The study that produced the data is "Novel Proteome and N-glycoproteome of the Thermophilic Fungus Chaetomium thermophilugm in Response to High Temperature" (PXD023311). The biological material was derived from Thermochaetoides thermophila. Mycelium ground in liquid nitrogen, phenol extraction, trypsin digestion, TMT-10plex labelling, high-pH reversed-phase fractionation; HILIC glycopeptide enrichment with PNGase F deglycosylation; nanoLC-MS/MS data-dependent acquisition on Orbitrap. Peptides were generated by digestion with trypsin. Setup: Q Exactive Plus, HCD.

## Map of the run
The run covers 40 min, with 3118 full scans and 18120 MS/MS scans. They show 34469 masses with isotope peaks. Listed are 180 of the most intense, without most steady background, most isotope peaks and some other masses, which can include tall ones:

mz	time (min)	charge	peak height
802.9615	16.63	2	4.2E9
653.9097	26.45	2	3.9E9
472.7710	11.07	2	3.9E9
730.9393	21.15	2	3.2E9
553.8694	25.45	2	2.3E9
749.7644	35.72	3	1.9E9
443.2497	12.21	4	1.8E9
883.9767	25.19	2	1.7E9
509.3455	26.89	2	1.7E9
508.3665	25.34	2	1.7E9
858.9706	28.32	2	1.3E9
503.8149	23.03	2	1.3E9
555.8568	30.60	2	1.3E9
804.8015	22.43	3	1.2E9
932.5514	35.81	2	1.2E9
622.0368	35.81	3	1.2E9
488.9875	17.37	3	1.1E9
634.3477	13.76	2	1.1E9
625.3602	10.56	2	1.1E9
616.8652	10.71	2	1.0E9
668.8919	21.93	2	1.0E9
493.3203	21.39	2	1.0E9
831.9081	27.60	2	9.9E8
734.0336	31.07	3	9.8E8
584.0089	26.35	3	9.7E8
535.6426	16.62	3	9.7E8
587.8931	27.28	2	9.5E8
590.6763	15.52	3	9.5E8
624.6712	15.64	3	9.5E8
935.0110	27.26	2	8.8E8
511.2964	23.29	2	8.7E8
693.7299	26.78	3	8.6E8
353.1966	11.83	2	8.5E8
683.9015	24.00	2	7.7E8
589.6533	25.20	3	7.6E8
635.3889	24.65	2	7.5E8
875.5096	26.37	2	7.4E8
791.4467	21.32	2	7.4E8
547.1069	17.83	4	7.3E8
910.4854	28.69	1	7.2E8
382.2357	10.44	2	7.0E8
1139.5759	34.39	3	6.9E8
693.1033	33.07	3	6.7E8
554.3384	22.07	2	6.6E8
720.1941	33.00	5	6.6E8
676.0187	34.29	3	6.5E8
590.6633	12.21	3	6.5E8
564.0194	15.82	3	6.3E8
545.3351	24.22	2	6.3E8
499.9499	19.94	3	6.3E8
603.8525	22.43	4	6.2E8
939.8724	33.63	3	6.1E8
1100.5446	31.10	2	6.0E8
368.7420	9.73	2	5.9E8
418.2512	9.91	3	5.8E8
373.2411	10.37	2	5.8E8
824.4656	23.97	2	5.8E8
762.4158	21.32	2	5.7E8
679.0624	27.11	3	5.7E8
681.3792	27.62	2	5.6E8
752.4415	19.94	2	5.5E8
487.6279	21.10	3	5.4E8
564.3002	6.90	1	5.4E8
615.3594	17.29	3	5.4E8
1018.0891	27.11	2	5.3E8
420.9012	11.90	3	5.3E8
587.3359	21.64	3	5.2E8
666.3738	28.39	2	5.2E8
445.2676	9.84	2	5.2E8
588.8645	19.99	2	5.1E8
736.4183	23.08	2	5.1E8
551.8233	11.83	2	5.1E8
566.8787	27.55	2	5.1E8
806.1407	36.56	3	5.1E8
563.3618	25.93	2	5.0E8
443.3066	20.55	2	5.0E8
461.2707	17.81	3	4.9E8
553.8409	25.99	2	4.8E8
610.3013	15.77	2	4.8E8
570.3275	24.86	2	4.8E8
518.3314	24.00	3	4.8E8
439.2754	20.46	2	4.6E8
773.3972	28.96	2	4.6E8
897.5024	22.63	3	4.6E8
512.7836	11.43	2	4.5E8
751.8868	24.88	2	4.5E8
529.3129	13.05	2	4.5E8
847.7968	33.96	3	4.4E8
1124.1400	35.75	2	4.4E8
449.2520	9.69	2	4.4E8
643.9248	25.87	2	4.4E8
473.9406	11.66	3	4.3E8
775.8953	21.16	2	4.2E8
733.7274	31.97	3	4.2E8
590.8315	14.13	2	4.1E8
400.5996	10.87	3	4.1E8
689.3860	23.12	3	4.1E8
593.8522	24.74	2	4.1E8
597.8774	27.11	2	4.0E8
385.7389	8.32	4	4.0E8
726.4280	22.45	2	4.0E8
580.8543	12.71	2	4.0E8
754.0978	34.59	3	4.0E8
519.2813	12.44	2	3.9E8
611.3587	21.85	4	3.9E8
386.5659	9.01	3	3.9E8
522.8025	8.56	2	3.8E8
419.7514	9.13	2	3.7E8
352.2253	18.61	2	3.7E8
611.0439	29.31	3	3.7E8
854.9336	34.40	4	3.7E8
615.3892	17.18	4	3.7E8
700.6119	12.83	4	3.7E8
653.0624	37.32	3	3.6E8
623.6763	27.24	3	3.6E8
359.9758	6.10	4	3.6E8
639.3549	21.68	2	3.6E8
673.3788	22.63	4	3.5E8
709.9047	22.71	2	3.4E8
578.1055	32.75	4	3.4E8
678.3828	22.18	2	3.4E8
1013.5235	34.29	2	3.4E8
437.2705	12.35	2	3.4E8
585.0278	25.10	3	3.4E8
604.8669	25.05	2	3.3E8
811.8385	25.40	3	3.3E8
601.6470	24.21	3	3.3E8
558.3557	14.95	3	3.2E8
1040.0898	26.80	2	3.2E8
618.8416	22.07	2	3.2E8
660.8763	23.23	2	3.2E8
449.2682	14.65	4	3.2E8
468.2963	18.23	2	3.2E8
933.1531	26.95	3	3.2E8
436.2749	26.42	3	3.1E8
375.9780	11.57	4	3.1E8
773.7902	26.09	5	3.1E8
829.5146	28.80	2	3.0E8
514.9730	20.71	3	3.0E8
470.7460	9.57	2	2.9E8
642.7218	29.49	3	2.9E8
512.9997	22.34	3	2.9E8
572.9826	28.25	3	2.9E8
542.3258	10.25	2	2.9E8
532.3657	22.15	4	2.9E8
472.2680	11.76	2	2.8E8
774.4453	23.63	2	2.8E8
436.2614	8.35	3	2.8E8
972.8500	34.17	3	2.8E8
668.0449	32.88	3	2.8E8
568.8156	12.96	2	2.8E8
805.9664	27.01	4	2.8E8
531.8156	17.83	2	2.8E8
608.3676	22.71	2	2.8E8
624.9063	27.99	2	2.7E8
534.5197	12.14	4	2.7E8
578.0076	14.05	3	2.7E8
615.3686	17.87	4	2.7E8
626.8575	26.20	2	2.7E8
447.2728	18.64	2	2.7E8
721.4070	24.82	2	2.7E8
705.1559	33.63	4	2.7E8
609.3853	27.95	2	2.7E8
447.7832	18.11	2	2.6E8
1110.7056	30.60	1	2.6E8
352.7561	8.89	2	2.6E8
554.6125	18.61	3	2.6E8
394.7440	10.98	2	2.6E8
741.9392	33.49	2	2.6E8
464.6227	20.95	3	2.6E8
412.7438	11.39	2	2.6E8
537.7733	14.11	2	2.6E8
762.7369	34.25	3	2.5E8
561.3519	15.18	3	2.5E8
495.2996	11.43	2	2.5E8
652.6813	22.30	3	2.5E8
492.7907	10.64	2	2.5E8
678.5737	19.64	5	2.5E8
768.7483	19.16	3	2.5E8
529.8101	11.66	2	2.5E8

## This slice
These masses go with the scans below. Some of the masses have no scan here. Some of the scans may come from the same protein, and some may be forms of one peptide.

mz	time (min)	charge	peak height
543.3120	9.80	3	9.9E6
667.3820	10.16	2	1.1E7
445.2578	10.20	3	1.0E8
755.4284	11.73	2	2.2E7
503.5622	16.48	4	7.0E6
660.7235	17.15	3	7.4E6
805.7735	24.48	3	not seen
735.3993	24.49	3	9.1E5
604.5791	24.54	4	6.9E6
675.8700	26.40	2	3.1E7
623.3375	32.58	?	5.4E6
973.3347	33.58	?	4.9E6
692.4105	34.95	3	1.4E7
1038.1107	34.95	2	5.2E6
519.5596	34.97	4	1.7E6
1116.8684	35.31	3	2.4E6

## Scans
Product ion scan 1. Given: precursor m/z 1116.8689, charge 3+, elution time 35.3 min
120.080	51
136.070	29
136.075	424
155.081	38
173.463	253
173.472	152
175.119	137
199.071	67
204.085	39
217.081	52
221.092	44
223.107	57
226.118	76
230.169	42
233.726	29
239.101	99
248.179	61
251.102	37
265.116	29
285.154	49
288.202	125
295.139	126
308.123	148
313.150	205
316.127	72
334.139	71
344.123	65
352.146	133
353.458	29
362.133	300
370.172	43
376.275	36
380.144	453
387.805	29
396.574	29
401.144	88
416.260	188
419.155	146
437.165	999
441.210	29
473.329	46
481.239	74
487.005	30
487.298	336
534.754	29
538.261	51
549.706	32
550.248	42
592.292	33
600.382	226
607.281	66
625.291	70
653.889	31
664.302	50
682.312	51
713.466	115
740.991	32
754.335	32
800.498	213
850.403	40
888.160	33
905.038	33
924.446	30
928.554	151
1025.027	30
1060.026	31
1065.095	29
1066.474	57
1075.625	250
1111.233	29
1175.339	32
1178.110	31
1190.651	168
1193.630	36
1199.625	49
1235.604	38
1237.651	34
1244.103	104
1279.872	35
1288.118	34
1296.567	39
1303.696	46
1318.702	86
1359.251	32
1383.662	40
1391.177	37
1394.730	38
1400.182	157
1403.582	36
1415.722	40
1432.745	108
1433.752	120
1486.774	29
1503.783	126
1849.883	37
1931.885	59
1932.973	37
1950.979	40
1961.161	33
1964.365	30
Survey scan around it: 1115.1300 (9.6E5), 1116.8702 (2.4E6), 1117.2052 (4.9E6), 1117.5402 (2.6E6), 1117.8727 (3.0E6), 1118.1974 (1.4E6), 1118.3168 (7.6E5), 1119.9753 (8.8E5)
Fragment annotation:
| m/z | ion |
|---|---|
| 437.165 | b_4 |
| 380.144 | b_3 |
| 136.075 | immonium Y |
| 487.298 | y_4 |
| 362.133 | b_3-18 |
| 1075.625 | y_9 |
| 600.382 | y_5 |
| 800.498 | y_7 |
| 313.150 | int. PGAS |
| 416.260 | y_3 |
| 1190.651 | y_10 |
| 1400.182 | y_28(2+) |
| 928.554 | y_8 |
| 308.123 | int. SYG |
| 419.155 | b_4-18 |
| 175.119 | y_1 |
| 352.146 | a_3 |
| 1503.783 | y_13 |
| 288.202 | y_2 |
| 1433.752 | y_12 M+1 |
| 713.466 | y_6 |
| 1432.745 | y_12 |
| 1244.103 | y_24(2+) |
| 1318.702 | y_11 |
| 226.118 | int. PGA |
| 481.239 | int. PGASPA |
| 199.071 | b_2-18 |
| 223.107 | int. SY-28 |
| 217.081 | b_2 |
| 120.080 | immonium F |
| 221.092 | int. YG |
| 370.172 | int. PAGSG |
| 550.248 | b_5 |
| 1415.722 | y_12-17 |
| 1235.604 | y_24-17(2+) |
| 155.081 | int. PG |
| 1391.177 | y_28-18(2+) |
| 251.102 | int. SY |
| 1486.774 | y_13-17 |
Call: [Acetyl]-SSYGLPGASPAGSGPATDTEANQDFQSLLAQLR (confidence 0.99)

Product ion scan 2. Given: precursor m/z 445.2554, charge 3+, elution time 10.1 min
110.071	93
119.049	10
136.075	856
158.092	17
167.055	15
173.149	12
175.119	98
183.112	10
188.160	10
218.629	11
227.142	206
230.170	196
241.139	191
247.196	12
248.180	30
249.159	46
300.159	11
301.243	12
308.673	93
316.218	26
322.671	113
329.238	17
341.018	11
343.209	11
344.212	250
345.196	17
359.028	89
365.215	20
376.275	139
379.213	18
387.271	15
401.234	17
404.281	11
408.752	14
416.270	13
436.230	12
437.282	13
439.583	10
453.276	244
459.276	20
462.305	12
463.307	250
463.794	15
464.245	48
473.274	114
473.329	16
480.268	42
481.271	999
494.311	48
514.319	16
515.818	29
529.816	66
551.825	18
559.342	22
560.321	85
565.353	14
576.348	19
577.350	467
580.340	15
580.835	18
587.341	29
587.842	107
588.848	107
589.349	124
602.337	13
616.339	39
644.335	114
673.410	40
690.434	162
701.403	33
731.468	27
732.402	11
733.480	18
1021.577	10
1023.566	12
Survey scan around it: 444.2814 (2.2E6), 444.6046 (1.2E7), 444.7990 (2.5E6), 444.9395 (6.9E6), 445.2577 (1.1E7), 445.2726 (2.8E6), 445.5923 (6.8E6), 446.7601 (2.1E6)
Fragment annotation:
| m/z | ion |
|---|---|
| 481.271 | b_2 |
| 136.075 | immonium Y |
| 577.350 | y_3 |
| 463.307 | y_2 |
| 344.212 | b_1 |
| 453.276 | a_2 |
| 230.170 | cleaved tag |
| 241.139 | b_2(2+) |
| 690.434 | y_4 |
| 376.275 | y_1 |
| 644.335 | b_3 |
| 322.671 | b_3(2+) |
| 110.071 | immonium H |
| 560.321 | y_3-17 |
| 464.245 | b_2-17 |
| 673.410 | y_4-17 |
| 616.339 | a_3 |
| 316.218 | a_1 |
| 559.342 | y_3-18 |
| 379.213 | b_4(2+) |
| 436.230 | b_5(2+) |
| 439.583 | parent-17(3+) |
Call: [TMT6plex]-NHYLNSK[TMT6plex] (confidence 0.90)

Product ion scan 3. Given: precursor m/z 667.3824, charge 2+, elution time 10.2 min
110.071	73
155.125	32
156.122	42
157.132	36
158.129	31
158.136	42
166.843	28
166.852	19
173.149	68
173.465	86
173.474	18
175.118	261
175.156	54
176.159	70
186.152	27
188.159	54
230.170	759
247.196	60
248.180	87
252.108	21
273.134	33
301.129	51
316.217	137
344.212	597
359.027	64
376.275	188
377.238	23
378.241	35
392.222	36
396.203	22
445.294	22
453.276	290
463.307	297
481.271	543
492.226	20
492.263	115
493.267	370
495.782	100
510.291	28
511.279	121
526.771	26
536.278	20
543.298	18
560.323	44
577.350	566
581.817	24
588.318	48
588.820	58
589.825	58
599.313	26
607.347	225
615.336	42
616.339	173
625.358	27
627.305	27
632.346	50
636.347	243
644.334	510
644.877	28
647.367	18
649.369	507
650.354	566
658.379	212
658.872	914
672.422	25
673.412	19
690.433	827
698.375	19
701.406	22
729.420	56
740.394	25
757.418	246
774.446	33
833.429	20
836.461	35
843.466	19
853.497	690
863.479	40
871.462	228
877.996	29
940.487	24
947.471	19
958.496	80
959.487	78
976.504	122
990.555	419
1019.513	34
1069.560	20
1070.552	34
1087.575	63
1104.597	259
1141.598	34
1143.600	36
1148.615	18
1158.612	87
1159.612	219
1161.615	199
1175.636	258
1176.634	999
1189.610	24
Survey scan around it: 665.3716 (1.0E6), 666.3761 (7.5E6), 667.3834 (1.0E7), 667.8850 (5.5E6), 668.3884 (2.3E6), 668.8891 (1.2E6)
The same neutral mass as scan 2, at another charge and at about the same time. Shared peaks include that scan's b_1, b_2, b_3, y_1, y_2, y_3 and y_4.
Fragment annotation:
| m/z | ion |
|---|---|
| 658.872 | parent-17(2+) |
| 690.433 | y_4 |
| 230.170 | cleaved tag |
| 853.497 | y_5 |
| 344.212 | b_1 |
| 577.350 | y_3 |
| 481.271 | b_2 |
| 644.334 | b_3 |
| 990.555 | y_6 |
| 463.307 | y_2 |
| 453.276 | a_2 |
| 757.418 | b_4 |
| 871.462 | b_5 |
| 658.379 | parent-18(2+) |
| 376.275 | y_1 |
| 616.339 | a_3 |
| 316.217 | a_1 |
| 495.782 | y_6(2+) |
| 958.496 | b_6 |
| 110.071 | immonium H |
| 729.420 | a_4 |
| 301.129 | int. HY |
| 560.323 | y_3-17 |
| 273.134 | int. HY-28 |
| 627.305 | b_3-17 |
| 672.422 | y_4-18 |
| 740.394 | b_4-17 |
| 940.487 | b_6-18 |
| 445.294 | y_2-18 |
| 843.466 | a_5 |
| 673.412 | y_4-17 |
Call: [TMT6plex]-NHYLNSK[TMT6plex] (confidence 0.99)

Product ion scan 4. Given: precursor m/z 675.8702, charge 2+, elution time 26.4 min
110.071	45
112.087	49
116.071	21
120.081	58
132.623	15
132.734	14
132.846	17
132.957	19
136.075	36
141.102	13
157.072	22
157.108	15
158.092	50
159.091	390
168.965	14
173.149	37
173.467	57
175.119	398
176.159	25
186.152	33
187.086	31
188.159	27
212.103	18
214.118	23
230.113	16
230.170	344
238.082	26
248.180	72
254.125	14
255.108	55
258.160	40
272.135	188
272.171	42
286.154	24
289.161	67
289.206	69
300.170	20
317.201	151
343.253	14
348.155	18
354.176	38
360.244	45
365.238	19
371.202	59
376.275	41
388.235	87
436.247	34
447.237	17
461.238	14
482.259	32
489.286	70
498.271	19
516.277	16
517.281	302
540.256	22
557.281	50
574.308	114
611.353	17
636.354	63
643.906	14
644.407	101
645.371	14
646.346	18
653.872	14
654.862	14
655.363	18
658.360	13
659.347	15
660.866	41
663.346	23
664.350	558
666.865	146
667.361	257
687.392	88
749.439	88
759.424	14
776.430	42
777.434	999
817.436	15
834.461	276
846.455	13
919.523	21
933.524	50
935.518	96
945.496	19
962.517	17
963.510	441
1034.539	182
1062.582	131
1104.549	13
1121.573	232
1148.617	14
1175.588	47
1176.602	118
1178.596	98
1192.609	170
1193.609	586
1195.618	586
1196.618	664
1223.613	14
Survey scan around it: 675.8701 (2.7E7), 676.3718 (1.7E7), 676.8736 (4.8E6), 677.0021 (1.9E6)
Fragment annotation:
| m/z | ion |
|---|---|
| 777.434 | b_5 |
| 664.350 | b_4 |
| 963.510 | b_6 |
| 175.119 | y_1 |
| 159.091 | immonium W |
| 230.170 | cleaved tag |
| 517.281 | b_3 |
| 834.461 | y_6 |
| 667.361 | parent-17(2+) |
| 272.135 | y_2-17 |
| 1034.539 | y_8 |
| 317.201 | b_1 |
| 666.865 | parent-18(2+) |
| 1062.582 | b_7 |
| 574.308 | y_4 |
| 935.518 | a_6 |
| 687.392 | y_5 |
| 749.439 | a_5 |
| 388.235 | b_2 |
| 489.286 | a_3 |
| 289.206 | a_1 |
| 289.161 | y_2 |
| 636.354 | a_4 |
| 371.202 | y_3-17 |
| 120.081 | immonium F |
| 158.092 | y_1-17 |
| 557.281 | y_4-17 |
| 112.087 | immonium R-17 |
| 360.244 | a_2 |
| 258.160 | int. WV-28 |
| 482.259 | y_7(2+) |
| 286.154 | int. WV |
| 214.118 | int. VN |
| 300.170 | int. LW |
| 945.496 | b_6-18 |
| 348.155 | int. AEF |
| 447.237 | int. FLW |
| 157.108 | y_1-18 |
| 817.436 | y_6-17 |
| 759.424 | b_5-18 |
| 461.238 | int. AEFL |
Call: [TMT6plex]-SAEFLWVNR (confidence 0.99)

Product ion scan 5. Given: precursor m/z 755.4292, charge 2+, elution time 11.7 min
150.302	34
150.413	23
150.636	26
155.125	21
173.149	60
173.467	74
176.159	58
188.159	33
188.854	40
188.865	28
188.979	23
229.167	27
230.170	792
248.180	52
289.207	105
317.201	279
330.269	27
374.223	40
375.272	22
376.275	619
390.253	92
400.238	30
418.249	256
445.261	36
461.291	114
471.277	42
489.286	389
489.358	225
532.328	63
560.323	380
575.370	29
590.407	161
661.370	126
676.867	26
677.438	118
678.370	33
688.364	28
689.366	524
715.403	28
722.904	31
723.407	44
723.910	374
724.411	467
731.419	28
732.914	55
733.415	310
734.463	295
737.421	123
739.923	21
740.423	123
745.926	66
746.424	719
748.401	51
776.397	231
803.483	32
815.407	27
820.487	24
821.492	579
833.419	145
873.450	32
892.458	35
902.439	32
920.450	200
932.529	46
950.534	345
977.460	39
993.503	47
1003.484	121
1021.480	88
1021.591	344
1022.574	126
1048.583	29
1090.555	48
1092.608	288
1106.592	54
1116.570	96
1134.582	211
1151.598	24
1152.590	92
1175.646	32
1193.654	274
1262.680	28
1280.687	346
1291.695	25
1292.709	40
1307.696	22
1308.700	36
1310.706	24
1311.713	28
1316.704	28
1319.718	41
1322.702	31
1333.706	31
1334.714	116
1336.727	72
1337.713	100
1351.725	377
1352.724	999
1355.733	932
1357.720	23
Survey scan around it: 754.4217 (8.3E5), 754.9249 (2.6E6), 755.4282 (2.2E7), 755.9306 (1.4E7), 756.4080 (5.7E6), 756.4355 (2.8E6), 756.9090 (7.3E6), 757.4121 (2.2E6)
Fragment annotation:
| m/z | ion |
|---|---|
| 230.170 | cleaved tag |
| 746.424 | parent-18(2+) |
| 376.275 | y_1 |
| 821.492 | y_6 |
| 689.366 | b_5 |
| 489.286 | b_3 |
| 560.323 | b_4 |
| 950.534 | y_7 |
| 734.463 | y_5 |
| 1092.608 | y_9 |
| 317.201 | b_1 |
| 1193.654 | y_10 |
| 418.249 | b_2 |
| 776.397 | b_6 |
| 489.358 | y_2 |
| 1134.582 | b_10 |
| 920.450 | b_8 |
| 590.407 | y_3 |
| 833.419 | b_7 |
| 661.370 | a_5 |
| 1003.484 | b_9-18 |
| 677.438 | y_4 |
| 461.291 | a_3 |
| 289.207 | a_1 |
| 1116.570 | b_10-18 |
| 390.253 | a_2 |
| 532.328 | a_4 |
| 1106.592 | a_10 |
| 748.401 | a_6 |
| 932.529 | y_7-18 |
| 471.277 | b_3-18 |
| 892.458 | a_8 |
| 902.439 | b_8-18 |
| 803.483 | y_6-18 |
| 1175.646 | y_10-18 |
| 400.238 | b_2-18 |
| 815.407 | b_7-18 |
Call: [TMT6plex]-STAAESGSTLK[TMT6plex] (confidence 0.99)

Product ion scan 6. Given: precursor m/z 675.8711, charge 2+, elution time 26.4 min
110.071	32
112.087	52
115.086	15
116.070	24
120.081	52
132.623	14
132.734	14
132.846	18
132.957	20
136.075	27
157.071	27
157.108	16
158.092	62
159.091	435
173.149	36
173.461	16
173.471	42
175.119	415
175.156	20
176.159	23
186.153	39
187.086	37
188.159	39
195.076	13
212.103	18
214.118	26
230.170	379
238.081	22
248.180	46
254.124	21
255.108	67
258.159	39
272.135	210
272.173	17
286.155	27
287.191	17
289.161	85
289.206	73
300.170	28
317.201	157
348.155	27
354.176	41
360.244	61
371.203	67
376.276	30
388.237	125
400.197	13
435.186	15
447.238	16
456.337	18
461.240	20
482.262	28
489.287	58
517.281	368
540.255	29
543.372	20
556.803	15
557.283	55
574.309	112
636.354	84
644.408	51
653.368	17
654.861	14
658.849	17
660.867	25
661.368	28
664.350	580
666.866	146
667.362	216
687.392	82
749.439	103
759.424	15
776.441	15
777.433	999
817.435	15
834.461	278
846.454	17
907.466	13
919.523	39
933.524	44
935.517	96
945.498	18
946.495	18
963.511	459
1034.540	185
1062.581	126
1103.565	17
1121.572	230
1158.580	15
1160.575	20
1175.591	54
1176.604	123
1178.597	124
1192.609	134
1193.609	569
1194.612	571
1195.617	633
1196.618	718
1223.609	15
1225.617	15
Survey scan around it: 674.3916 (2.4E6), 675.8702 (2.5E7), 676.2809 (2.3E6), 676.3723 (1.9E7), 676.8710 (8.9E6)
The same precursor as scan 4 and at about the same time. The peaks in common include that scan's b_6, b_7, y_1, y_2, y_4, y_5, y_6 and y_8.
Fragment annotation:
| m/z | ion |
|---|---|
| 777.433 | b_5 |
| 664.350 | b_4 |
| 963.511 | b_6 |
| 159.091 | immonium W |
| 175.119 | y_1 |
| 230.170 | cleaved tag |
| 517.281 | b_3 |
| 834.461 | y_6 |
| 667.362 | parent-17(2+) |
| 272.135 | y_2-17 |
| 1034.540 | y_8 |
| 317.201 | b_1 |
| 666.866 | parent-18(2+) |
| 1062.581 | b_7 |
| 388.237 | b_2 |
| 574.309 | y_4 |
| 749.439 | a_5 |
| 935.517 | a_6 |
| 289.161 | y_2 |
| 636.354 | a_4 |
| 687.392 | y_5 |
| 289.206 | a_1 |
| 371.203 | y_3-17 |
| 158.092 | y_1-17 |
| 360.244 | a_2 |
| 489.287 | a_3 |
| 557.283 | y_4-17 |
| 112.087 | immonium R-17 |
| 120.081 | immonium F |
| 258.159 | int. WV-28 |
| 300.170 | int. LW |
| 286.155 | int. WV |
| 348.155 | int. AEF |
| 214.118 | int. VN |
| 461.240 | int. AEFL |
| 946.495 | b_6-18 M+1 |
| 945.498 | b_6-18 |
| 157.108 | y_1-18 |
| 447.238 | int. FLW |
| 759.424 | b_5-18 |
| 817.435 | y_6-17 |
| 400.197 | int. WVN |
Call: [TMT6plex]-SAEFLWVNR (confidence 0.99)

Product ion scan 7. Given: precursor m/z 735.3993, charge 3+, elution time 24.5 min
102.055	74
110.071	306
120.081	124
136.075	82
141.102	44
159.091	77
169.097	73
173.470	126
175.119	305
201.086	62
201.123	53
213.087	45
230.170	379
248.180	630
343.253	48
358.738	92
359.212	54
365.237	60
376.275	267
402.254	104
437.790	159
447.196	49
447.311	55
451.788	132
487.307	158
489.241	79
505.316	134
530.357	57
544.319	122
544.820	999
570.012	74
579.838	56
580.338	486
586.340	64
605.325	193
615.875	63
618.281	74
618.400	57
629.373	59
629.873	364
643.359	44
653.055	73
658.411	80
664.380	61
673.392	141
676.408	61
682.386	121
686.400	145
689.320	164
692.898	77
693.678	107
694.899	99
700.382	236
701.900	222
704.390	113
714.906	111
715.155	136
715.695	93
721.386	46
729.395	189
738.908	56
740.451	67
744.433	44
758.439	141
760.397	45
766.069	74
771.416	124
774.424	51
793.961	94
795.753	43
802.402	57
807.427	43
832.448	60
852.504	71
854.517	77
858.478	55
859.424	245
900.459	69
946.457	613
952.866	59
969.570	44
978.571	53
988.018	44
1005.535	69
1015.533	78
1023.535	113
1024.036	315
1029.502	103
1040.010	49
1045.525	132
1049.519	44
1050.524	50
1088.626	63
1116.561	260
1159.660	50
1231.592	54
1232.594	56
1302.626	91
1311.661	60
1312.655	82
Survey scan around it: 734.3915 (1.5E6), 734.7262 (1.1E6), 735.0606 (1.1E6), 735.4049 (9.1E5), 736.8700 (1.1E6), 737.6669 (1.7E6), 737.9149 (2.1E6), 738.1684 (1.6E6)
Fragment annotation:
| m/z | ion |
|---|---|
| 544.820 | b_6(2+) |
| 946.457 | y_9 |
| 580.338 | b_7(2+) |
| 230.170 | cleaved tag |
| 629.873 | b_8(2+) |
| 175.119 | y_1 |
| 1116.561 | y_11 |
| 859.424 | y_8 |
| 701.900 | b_10(2+) |
| 729.395 | parent-18(3+) |
| 689.320 | y_6 |
| 487.307 | b_5(2+) |
| 758.439 | b_11(2+) |
| 673.392 | b_9(2+) |
| 451.788 | b_4(2+) |
| 1045.525 | y_10 |
| 402.254 | b_3(2+) |
| 793.961 | b_12(2+) |
| 358.738 | b_2(2+) |
| 1302.626 | y_13 |
| 489.241 | y_4 |
| 1015.533 | b_16(2+) |
| 692.898 | b_10-18(2+) |
| 102.055 | immonium E |
| 618.281 | y_5 |
| 1088.626 | b_6 |
| 201.086 | int. AE |
| 664.380 | b_9-18(2+) |
| 802.402 | y_7 |
| 1232.594 | y_12 M+1 |
| 858.478 | b_13(2+) |
| 1231.592 | y_12 |
| 1159.660 | b_7 |
Call: [TMT6plex]-K[TMT6plex]ESVADAVSGLAEQADR (confidence 0.99)

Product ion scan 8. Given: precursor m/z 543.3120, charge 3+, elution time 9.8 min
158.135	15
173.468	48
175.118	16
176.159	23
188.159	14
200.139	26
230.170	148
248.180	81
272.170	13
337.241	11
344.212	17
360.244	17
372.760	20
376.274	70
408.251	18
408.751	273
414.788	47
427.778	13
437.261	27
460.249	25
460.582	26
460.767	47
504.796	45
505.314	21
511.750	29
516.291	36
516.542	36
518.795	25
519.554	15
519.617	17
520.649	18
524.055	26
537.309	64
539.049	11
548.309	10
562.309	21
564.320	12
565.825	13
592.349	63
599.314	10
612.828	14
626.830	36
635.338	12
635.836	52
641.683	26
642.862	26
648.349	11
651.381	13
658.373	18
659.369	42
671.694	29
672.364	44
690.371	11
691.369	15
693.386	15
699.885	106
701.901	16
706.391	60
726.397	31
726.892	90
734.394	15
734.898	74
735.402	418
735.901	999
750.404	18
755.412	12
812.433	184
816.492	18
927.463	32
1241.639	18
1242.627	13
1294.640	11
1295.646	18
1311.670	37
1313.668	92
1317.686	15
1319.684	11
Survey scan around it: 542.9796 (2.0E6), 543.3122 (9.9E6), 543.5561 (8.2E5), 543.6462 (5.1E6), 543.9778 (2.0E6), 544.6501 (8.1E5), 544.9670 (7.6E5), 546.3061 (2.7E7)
Fragment annotation:
| m/z | ion |
|---|---|
| 408.751 | b_3(2+) |
| 812.433 | y_5 |
| 230.170 | cleaved tag |
| 376.274 | y_1 |
| 537.309 | parent-18(3+) |
| 592.349 | y_3 |
| 626.830 | b_7(2+) |
| 927.463 | y_6 |
| 437.261 | b_4(2+) |
| 642.862 | y_7(2+) |
| 518.795 | b_5(2+) |
| 505.314 | y_2 |
| 562.309 | b_6(2+) |
| 816.492 | b_3 |
| 344.212 | b_1 |
| 755.412 | y_4 |
Call: [TMT6plex]-NK[TMT6plex]DGYSEK[TMT6plex] (confidence 0.99)

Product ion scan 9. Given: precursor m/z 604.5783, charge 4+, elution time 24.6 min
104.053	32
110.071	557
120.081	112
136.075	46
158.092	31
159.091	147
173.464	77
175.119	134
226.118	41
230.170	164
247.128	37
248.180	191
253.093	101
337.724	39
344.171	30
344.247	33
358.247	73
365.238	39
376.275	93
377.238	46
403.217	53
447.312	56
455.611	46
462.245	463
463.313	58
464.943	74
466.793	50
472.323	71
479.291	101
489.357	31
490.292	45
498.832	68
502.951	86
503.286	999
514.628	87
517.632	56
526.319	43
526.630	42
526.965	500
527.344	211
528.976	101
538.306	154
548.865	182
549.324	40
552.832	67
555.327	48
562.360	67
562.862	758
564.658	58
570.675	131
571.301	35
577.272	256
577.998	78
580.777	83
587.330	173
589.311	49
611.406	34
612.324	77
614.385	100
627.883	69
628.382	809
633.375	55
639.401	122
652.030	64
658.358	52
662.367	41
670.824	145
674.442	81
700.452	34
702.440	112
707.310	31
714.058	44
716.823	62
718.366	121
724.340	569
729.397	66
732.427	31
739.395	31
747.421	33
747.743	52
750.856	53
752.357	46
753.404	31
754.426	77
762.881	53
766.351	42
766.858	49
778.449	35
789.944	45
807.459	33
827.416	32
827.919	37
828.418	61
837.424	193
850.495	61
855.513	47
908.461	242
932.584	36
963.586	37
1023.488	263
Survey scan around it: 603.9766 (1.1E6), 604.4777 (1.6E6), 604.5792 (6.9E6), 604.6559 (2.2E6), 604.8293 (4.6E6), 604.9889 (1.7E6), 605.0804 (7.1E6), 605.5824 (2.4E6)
Fragment annotation:
| m/z | ion |
|---|---|
| 503.286 | b_10(3+) |
| 628.382 | b_8(2+) |
| 562.862 | b_7(2+) |
| 724.340 | y_5 |
| 110.071 | immonium H |
| 526.965 | b_11(3+) |
| 462.245 | y_3 |
| 1023.488 | y_8 |
| 577.272 | y_4 |
| 908.461 | y_7 |
| 527.344 | b_6(2+) |
| 837.424 | y_6 |
| 230.170 | cleaved tag |
| 159.091 | immonium W |
| 175.119 | y_1 |
| 120.081 | immonium F |
| 253.093 | int. HD |
| 580.777 | y_9(2+) |
| 754.426 | b_10(2+) |
| 464.943 | b_9(3+) |
| 358.247 | b_2(2+) |
| 498.832 | b_5(2+) |
| 652.030 | b_14(3+) |
| 564.658 | b_12(3+) |
| 463.313 | b_4(2+) |
| 789.944 | b_11(2+) |
| 104.053 | immonium M |
| 158.092 | y_1-17 |
| 707.310 | y_5-17 |
| 344.171 | y_2-17 |
Call: [TMT6plex]-QK[TMT6plex]PLAGAMHDAIFN[Deamidated]TWR (confidence 0.99)

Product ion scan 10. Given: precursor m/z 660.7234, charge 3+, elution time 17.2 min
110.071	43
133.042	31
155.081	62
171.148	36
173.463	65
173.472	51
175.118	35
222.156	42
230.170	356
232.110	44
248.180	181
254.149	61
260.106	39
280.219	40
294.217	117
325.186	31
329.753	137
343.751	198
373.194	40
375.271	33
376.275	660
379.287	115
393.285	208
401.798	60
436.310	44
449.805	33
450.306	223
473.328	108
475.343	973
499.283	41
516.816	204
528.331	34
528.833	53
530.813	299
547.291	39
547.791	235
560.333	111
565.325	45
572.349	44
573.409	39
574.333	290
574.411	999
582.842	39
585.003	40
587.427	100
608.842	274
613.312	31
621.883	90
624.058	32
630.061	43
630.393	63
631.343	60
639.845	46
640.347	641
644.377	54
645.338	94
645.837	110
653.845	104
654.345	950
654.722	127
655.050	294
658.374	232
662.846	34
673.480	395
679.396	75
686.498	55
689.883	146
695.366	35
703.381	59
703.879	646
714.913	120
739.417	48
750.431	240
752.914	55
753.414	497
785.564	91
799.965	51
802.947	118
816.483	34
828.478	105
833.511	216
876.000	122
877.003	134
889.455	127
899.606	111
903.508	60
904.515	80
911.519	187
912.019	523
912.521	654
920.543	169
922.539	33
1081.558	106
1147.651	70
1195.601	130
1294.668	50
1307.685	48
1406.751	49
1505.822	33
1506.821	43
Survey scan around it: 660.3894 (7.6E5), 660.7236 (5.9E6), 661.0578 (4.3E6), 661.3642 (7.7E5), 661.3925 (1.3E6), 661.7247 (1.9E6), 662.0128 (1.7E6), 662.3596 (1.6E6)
Fragment annotation:
| m/z | ion |
|---|---|
| 574.411 | y_3 |
| 475.343 | y_2 |
| 654.345 | b_7(2+) |
| 376.275 | y_1 |
| 703.879 | b_8(2+) |
| 753.414 | b_9(2+) |
| 673.480 | y_4 |
| 230.170 | cleaved tag |
| 530.813 | b_5(2+) |
| 655.050 | parent-17(3+) |
| 574.333 | b_6(2+) |
| 833.511 | y_5 |
| 393.285 | b_3(2+) |
| 343.751 | b_2(2+) |
| 920.543 | y_6 |
| 1195.601 | y_8 |
| 654.722 | parent-18(3+) |
| 802.947 | b_10(2+) |
| 294.217 | b_1(2+) |
| 645.837 | b_7-17(2+) |
| 587.427 | b_1 |
| 645.338 | b_7-18(2+) |
| 785.564 | b_3 |
| 1147.651 | b_6 |
| 903.508 | y_6-17 |
| 686.498 | b_2 |
| 1294.668 | y_9 |
| 1406.751 | b_8 |
| 1307.685 | b_7 |
| 565.325 | b_6-18(2+) |
| 232.110 | int. C[Carbamidomethyl]V-28 |
| 1506.821 | b_9 M+1 |
| 260.106 | int. C[Carbamidomethyl]V |
| 695.366 | b_8-17(2+) |
| 816.483 | y_5-17 |
| 1505.822 | b_9 |
| 133.042 | immonium C(cam) |
Call: [TMT6plex]-K[TMT6plex]VVN[Deamidated]C[Carbamidomethyl]SC[Carbamidomethyl]VVVK[TMT6plex] (confidence 0.65)

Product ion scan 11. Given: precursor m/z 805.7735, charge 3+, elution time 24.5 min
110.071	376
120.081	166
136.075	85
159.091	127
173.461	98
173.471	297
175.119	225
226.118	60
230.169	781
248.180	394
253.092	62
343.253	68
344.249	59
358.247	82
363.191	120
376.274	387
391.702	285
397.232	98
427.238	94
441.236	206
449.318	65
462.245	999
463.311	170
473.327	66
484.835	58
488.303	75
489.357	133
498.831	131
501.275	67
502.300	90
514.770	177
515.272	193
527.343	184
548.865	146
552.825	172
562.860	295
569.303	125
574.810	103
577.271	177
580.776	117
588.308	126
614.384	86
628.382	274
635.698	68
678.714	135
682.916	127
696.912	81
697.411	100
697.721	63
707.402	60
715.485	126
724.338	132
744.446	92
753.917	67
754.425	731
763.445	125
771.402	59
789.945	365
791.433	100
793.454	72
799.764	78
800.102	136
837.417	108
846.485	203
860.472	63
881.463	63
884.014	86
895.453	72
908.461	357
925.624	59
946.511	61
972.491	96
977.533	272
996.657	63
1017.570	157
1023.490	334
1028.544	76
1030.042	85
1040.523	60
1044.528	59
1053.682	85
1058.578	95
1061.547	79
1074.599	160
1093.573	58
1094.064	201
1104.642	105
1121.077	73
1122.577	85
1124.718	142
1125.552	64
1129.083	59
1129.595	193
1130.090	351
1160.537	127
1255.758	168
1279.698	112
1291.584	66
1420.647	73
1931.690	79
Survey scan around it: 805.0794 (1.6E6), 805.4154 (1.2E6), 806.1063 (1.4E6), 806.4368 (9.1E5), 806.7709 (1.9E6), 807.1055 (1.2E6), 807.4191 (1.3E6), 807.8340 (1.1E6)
Same neutral mass as scan 9, in a different charge state and at about the same time. Shared peaks include scan 9's y_1, y_3, y_4, y_5, y_6, y_7, y_8 and y_9(2+).
Fragment annotation:
| m/z | ion |
|---|---|
| 462.245 | y_3 |
| 230.169 | cleaved tag |
| 754.425 | b_10(2+) |
| 110.071 | immonium H |
| 789.945 | b_11(2+) |
| 908.461 | y_7 |
| 1023.490 | y_8 |
| 562.860 | b_7(2+) |
| 628.382 | b_8(2+) |
| 977.533 | b_14(2+) |
| 175.119 | y_1 |
| 846.485 | b_12(2+) |
| 527.343 | b_6(2+) |
| 577.271 | y_4 |
| 463.311 | b_4(2+) |
| 1255.758 | b_8 |
| 120.081 | immonium F |
| 1124.718 | b_7 |
| 800.102 | parent-17(3+) |
| 724.338 | y_5 |
| 498.831 | b_5(2+) |
| 159.091 | immonium W |
| 1160.537 | y_9 |
| 715.485 | b_2 |
| 580.776 | y_9(2+) |
| 837.417 | y_6 |
| 697.411 | b_9(2+) M+1 |
| 1053.682 | b_6 |
| 358.247 | b_2(2+) |
| 696.912 | b_9(2+) |
| 799.764 | parent-18(3+) |
| 1291.584 | y_10 |
| 996.657 | b_5 |
| 253.092 | int. HD |
| 925.624 | b_4 |
Call: [TMT6plex]-QK[TMT6plex]PLAGAMHDAIFN[Deamidated]TWR (confidence 0.99)

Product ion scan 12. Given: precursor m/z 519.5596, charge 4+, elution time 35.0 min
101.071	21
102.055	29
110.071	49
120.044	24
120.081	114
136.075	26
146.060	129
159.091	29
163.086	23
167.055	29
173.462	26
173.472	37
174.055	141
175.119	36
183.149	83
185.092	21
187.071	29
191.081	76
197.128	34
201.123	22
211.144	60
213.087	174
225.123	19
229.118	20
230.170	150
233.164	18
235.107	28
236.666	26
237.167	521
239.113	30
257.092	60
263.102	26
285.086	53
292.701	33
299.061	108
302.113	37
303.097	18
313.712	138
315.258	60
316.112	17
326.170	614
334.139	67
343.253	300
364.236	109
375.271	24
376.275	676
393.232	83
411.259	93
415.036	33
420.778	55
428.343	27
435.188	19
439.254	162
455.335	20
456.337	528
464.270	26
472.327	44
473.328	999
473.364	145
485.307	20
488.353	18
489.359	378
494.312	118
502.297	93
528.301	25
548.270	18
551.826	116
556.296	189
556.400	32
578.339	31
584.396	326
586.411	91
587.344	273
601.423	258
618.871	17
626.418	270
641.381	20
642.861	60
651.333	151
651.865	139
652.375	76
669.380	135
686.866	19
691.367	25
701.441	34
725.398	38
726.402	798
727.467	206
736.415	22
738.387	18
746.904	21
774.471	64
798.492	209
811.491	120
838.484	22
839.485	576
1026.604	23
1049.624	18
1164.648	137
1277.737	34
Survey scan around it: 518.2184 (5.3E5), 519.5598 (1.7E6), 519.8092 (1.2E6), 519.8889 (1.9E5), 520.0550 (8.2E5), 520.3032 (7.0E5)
Fragment annotation:
| m/z | ion |
|---|---|
| 473.328 | y_2 |
| 726.402 | b_4 |
| 376.275 | y_1 |
| 326.170 | int. PLD |
| 839.485 | b_5 |
| 237.167 | y_2(2+) |
| 798.492 | y_5 |
| 556.296 | b_2 |
| 439.254 | int. LPLD |
| 651.333 | int. PLDLPD |
| 230.170 | cleaved tag |
| 1164.648 | b_8 |
| 669.380 | b_3 |
| 811.491 | a_5 |
| 586.411 | y_3 |
| 393.232 | b_1 |
| 1277.737 | b_9 |
| 701.441 | y_4 |
| 136.075 | immonium Y |
| 528.301 | a_2 |
| 1026.604 | y_7 |
| 641.381 | a_3 |
| 1049.624 | b_7 |
| 618.871 | y_9(2+) |
Call: [TMT6plex]-YYLGLPLDLPDLPK[TMT6plex] (confidence 0.99)

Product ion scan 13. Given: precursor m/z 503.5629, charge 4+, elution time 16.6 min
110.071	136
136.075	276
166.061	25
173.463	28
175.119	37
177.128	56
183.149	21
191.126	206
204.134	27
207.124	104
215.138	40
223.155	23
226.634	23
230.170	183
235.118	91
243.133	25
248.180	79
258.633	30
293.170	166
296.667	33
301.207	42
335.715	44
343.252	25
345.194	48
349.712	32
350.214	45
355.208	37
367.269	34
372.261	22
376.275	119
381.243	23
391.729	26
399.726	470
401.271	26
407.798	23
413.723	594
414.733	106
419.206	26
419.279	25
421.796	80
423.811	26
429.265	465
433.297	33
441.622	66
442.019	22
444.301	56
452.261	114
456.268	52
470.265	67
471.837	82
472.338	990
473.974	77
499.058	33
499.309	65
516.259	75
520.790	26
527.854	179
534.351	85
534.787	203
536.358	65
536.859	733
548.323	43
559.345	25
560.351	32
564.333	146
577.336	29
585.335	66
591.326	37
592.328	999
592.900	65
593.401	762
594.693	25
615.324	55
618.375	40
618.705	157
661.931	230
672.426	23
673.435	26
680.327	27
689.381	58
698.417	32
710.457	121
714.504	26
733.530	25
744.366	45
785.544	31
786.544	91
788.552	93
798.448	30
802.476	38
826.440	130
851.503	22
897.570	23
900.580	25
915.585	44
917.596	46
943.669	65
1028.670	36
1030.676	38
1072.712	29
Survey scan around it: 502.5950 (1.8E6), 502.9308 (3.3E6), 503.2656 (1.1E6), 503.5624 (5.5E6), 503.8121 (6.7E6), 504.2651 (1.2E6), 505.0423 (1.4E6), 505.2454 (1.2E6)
Fragment annotation:
| m/z | ion |
|---|---|
| 592.328 | b_3 |
| 472.338 | y_4(2+) |
| 593.401 | y_6(2+) |
| 536.859 | y_5(2+) |
| 413.723 | b_5(2+) |
| 429.265 | b_2 |
| 136.075 | immonium Y |
| 661.931 | y_7(2+) |
| 534.787 | b_7(2+) |
| 230.170 | cleaved tag |
| 527.854 | y_5-18(2+) |
| 564.333 | a_3 |
| 110.071 | immonium H |
| 826.440 | b_5 |
| 710.457 | y_8(2+) |
| 376.275 | y_1 |
| 207.124 | int. PH-28 |
| 235.118 | int. PH |
| 473.974 | y_8(3+) |
| 470.265 | b_6(2+) |
| 441.622 | y_7(3+) |
| 943.669 | y_4 |
| 499.309 | parent-17(4+) |
| 689.381 | b_4 |
| 301.207 | b_1 |
| 215.138 | int. IE-28 |
| 367.269 | y_2(2+) |
| 499.058 | parent-18(4+) |
| 798.448 | a_5 |
| 1072.712 | y_5 |
| 423.811 | y_3(2+) |
| 401.271 | a_2 |
| 733.530 | y_2 |
| 243.133 | int. IE |
Call: [TMT6plex]-AQYPHIEPIK[TMT6plex]K[TMT6plex] (confidence 0.99)

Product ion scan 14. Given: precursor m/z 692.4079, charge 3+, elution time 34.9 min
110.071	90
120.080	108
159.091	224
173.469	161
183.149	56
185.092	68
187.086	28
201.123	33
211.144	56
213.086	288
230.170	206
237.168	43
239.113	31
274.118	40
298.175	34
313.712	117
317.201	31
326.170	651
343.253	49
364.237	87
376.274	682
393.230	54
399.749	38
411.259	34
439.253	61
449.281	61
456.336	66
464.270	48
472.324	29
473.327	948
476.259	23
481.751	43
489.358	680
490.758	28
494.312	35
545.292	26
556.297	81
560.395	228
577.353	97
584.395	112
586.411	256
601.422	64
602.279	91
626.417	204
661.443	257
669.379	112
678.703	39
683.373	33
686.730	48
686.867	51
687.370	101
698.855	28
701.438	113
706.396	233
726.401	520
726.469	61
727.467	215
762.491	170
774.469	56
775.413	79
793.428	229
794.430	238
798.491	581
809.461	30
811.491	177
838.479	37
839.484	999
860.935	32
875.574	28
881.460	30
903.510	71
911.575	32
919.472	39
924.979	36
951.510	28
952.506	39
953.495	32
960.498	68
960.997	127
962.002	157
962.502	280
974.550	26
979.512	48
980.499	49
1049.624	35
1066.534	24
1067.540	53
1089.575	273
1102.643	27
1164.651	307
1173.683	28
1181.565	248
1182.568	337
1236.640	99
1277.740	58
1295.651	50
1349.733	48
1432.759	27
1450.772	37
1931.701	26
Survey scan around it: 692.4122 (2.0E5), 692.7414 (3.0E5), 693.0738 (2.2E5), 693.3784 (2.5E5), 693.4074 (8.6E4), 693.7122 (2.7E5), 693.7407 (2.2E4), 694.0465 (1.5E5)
The same neutral mass as scan 12, in a different charge state and at about the same time. The peaks in common include scan 12's b_8, b_9, y_1, y_2, y_2(2+), y_3, y_4 and y_5.
Fragment annotation:
| m/z | ion |
|---|---|
| 839.484 | b_5 |
| 473.327 | y_2 |
| 376.274 | y_1 |
| 326.170 | int. PLD |
| 798.491 | y_5 |
| 726.401 | b_4 |
| 1164.651 | b_8 |
| 586.411 | y_3 |
| 230.170 | cleaved tag |
| 811.491 | a_5 |
| 701.438 | y_4 |
| 669.379 | b_3 |
| 556.297 | b_2 |
| 439.253 | int. LPLD |
| 1277.740 | b_9 |
| 393.230 | b_1 |
| 686.730 | parent-17(3+) |
| 237.168 | y_2(2+) |
| 399.749 | y_5(2+) |
| 1049.624 | b_7 |
| 911.575 | y_6 |
Call: [TMT6plex]-YYLGLPLDLPDLPK[TMT6plex] (confidence 0.99)
Probable co-eluting peptide: [TMT6plex]-ILQWEADFLTHLK[TMT6plex] (3+), giving b_2 456.336, y_2 489.358, b_3 584.395, y_3 626.417, y_4 727.467, y_7 1102.643, y_8 1173.683

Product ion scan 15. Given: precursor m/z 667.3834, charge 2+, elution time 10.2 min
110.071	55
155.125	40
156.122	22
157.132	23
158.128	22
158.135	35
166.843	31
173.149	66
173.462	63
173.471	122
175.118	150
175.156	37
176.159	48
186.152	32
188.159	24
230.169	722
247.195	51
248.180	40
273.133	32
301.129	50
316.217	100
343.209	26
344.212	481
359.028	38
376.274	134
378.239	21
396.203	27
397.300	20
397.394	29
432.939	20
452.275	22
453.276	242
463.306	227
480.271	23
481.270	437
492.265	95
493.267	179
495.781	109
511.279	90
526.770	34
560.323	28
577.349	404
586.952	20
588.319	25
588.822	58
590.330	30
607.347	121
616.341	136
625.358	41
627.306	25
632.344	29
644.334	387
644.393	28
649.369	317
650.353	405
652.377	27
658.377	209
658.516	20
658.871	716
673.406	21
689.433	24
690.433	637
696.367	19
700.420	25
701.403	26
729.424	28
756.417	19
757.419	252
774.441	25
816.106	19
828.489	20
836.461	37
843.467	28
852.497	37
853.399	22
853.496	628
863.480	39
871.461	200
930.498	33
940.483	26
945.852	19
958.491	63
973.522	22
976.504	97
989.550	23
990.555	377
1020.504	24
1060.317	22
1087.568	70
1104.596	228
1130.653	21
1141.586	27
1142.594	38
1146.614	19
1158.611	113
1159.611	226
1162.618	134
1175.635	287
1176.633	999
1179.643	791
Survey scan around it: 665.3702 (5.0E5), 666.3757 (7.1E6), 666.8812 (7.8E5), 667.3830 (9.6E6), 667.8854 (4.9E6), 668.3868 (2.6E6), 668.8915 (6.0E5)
The same precursor as scan 3 and at about the same time. Shared peaks include that scan's b_6, y_1, y_2, y_3, y_4, y_5, y_6 and y_6(2+).
Fragment annotation:
| m/z | ion |
|---|---|
| 230.169 | cleaved tag |
| 658.871 | parent-17(2+) |
| 690.433 | y_4 |
| 853.496 | y_5 |
| 344.212 | b_1 |
| 481.270 | b_2 |
| 577.349 | y_3 |
| 644.334 | b_3 |
| 990.555 | y_6 |
| 757.419 | b_4 |
| 453.276 | a_2 |
| 463.306 | y_2 |
| 658.377 | parent-18(2+) |
| 871.461 | b_5 |
| 616.341 | a_3 |
| 376.274 | y_1 |
| 495.781 | y_6(2+) |
| 316.217 | a_1 |
| 958.491 | b_6 |
| 110.071 | immonium H |
| 301.129 | int. HY |
| 836.461 | y_5-17 |
| 930.498 | a_6 |
| 273.133 | int. HY-28 |
| 843.467 | a_5 |
| 729.424 | a_4 |
| 560.323 | y_3-17 |
| 940.483 | b_6-18 |
| 627.306 | b_3-17 |
| 973.522 | y_6-17 |
| 673.406 | y_4-17 |
Call: [TMT6plex]-NHYLNSK[TMT6plex] (confidence 0.99)

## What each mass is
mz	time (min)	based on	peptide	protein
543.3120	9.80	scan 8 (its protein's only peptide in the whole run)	[TMT6plex]-NK[TMT6plex]DGYSEK[TMT6plex]	TAP42-like protein (G0S579) (rests on one peptide)
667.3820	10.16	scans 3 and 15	[TMT6plex]-NHYLNSK[TMT6plex]	Cytochrome b-c1 complex subunit 8 (G0SEE2)
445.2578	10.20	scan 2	[TMT6plex]-NHYLNSK[TMT6plex]	Cytochrome b-c1 complex subunit 8 (G0SEE2)
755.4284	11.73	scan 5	[TMT6plex]-STAAESGSTLK[TMT6plex]	EDC4-like protein pdc1 beta-propeller domain-containing protein (G0RYS4)
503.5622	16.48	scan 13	[TMT6plex]-AQYPHIEPIK[TMT6plex]K[TMT6plex]	Terpene cyclase/mutase family member (G0S783)
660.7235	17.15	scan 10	[TMT6plex]-K[TMT6plex]VVN[Deamidated]C[Carbamidomethyl]SC[Carbamidomethyl]VVVK[TMT6plex] (uncertain)	40S ribosomal protein S12 (G0SHH9), if the peptide is right
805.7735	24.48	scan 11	[TMT6plex]-QK[TMT6plex]PLAGAMHDAIFN[Deamidated]TWR	Cytochrome b-c1 complex subunit 8 (G0SEE2)
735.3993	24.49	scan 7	[TMT6plex]-K[TMT6plex]ESVADAVSGLAEQADR	EDC4-like protein pdc1 beta-propeller domain-containing protein (G0RYS4)
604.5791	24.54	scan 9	[TMT6plex]-QK[TMT6plex]PLAGAMHDAIFN[Deamidated]TWR	Cytochrome b-c1 complex subunit 8 (G0SEE2)
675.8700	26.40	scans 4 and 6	[TMT6plex]-SAEFLWVNR	Terpene cyclase/mutase family member (G0S783)
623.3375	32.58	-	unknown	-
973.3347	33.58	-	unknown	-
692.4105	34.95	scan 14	[TMT6plex]-YYLGLPLDLPDLPK[TMT6plex]	Terpene cyclase/mutase family member (G0S783)
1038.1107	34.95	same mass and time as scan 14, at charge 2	[TMT6plex]-YYLGLPLDLPDLPK[TMT6plex]	Terpene cyclase/mutase family member (G0S783)
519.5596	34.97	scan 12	[TMT6plex]-YYLGLPLDLPDLPK[TMT6plex]	Terpene cyclase/mutase family member (G0S783)
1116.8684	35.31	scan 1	[Acetyl]-SSYGLPGASPAGSGPATDTEANQDFQSLLAQLR	EDC4-like protein pdc1 beta-propeller domain-containing protein (G0RYS4)

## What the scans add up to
- Scans 1, 5 and 7: 3 peptides of EDC4-like protein pdc1 beta-propeller domain-containing protein (CTHT_0007720, G0RYS4, Chaetomium thermophilum). These scans cover residues 2-34, 419-435 and 1053-1063 of its 1659 residues.
- Scans 2, 3, 9, 11 and 15: 2 peptides of Cytochrome b-c1 complex subunit 8 (CTHT_0063430, G0SEE2, Chaetomium thermophilum). These scans cover residues 47-63 and 90-96 of its 100 residues.
- Scans 4, 6, 12, 13 and 14: 3 peptides of Terpene cyclase/mutase family member (CTHT_0027770, G0S783, Chaetomium thermophilum). These scans cover residues 83-96, 395-403 and 689-699 of its 758 residues.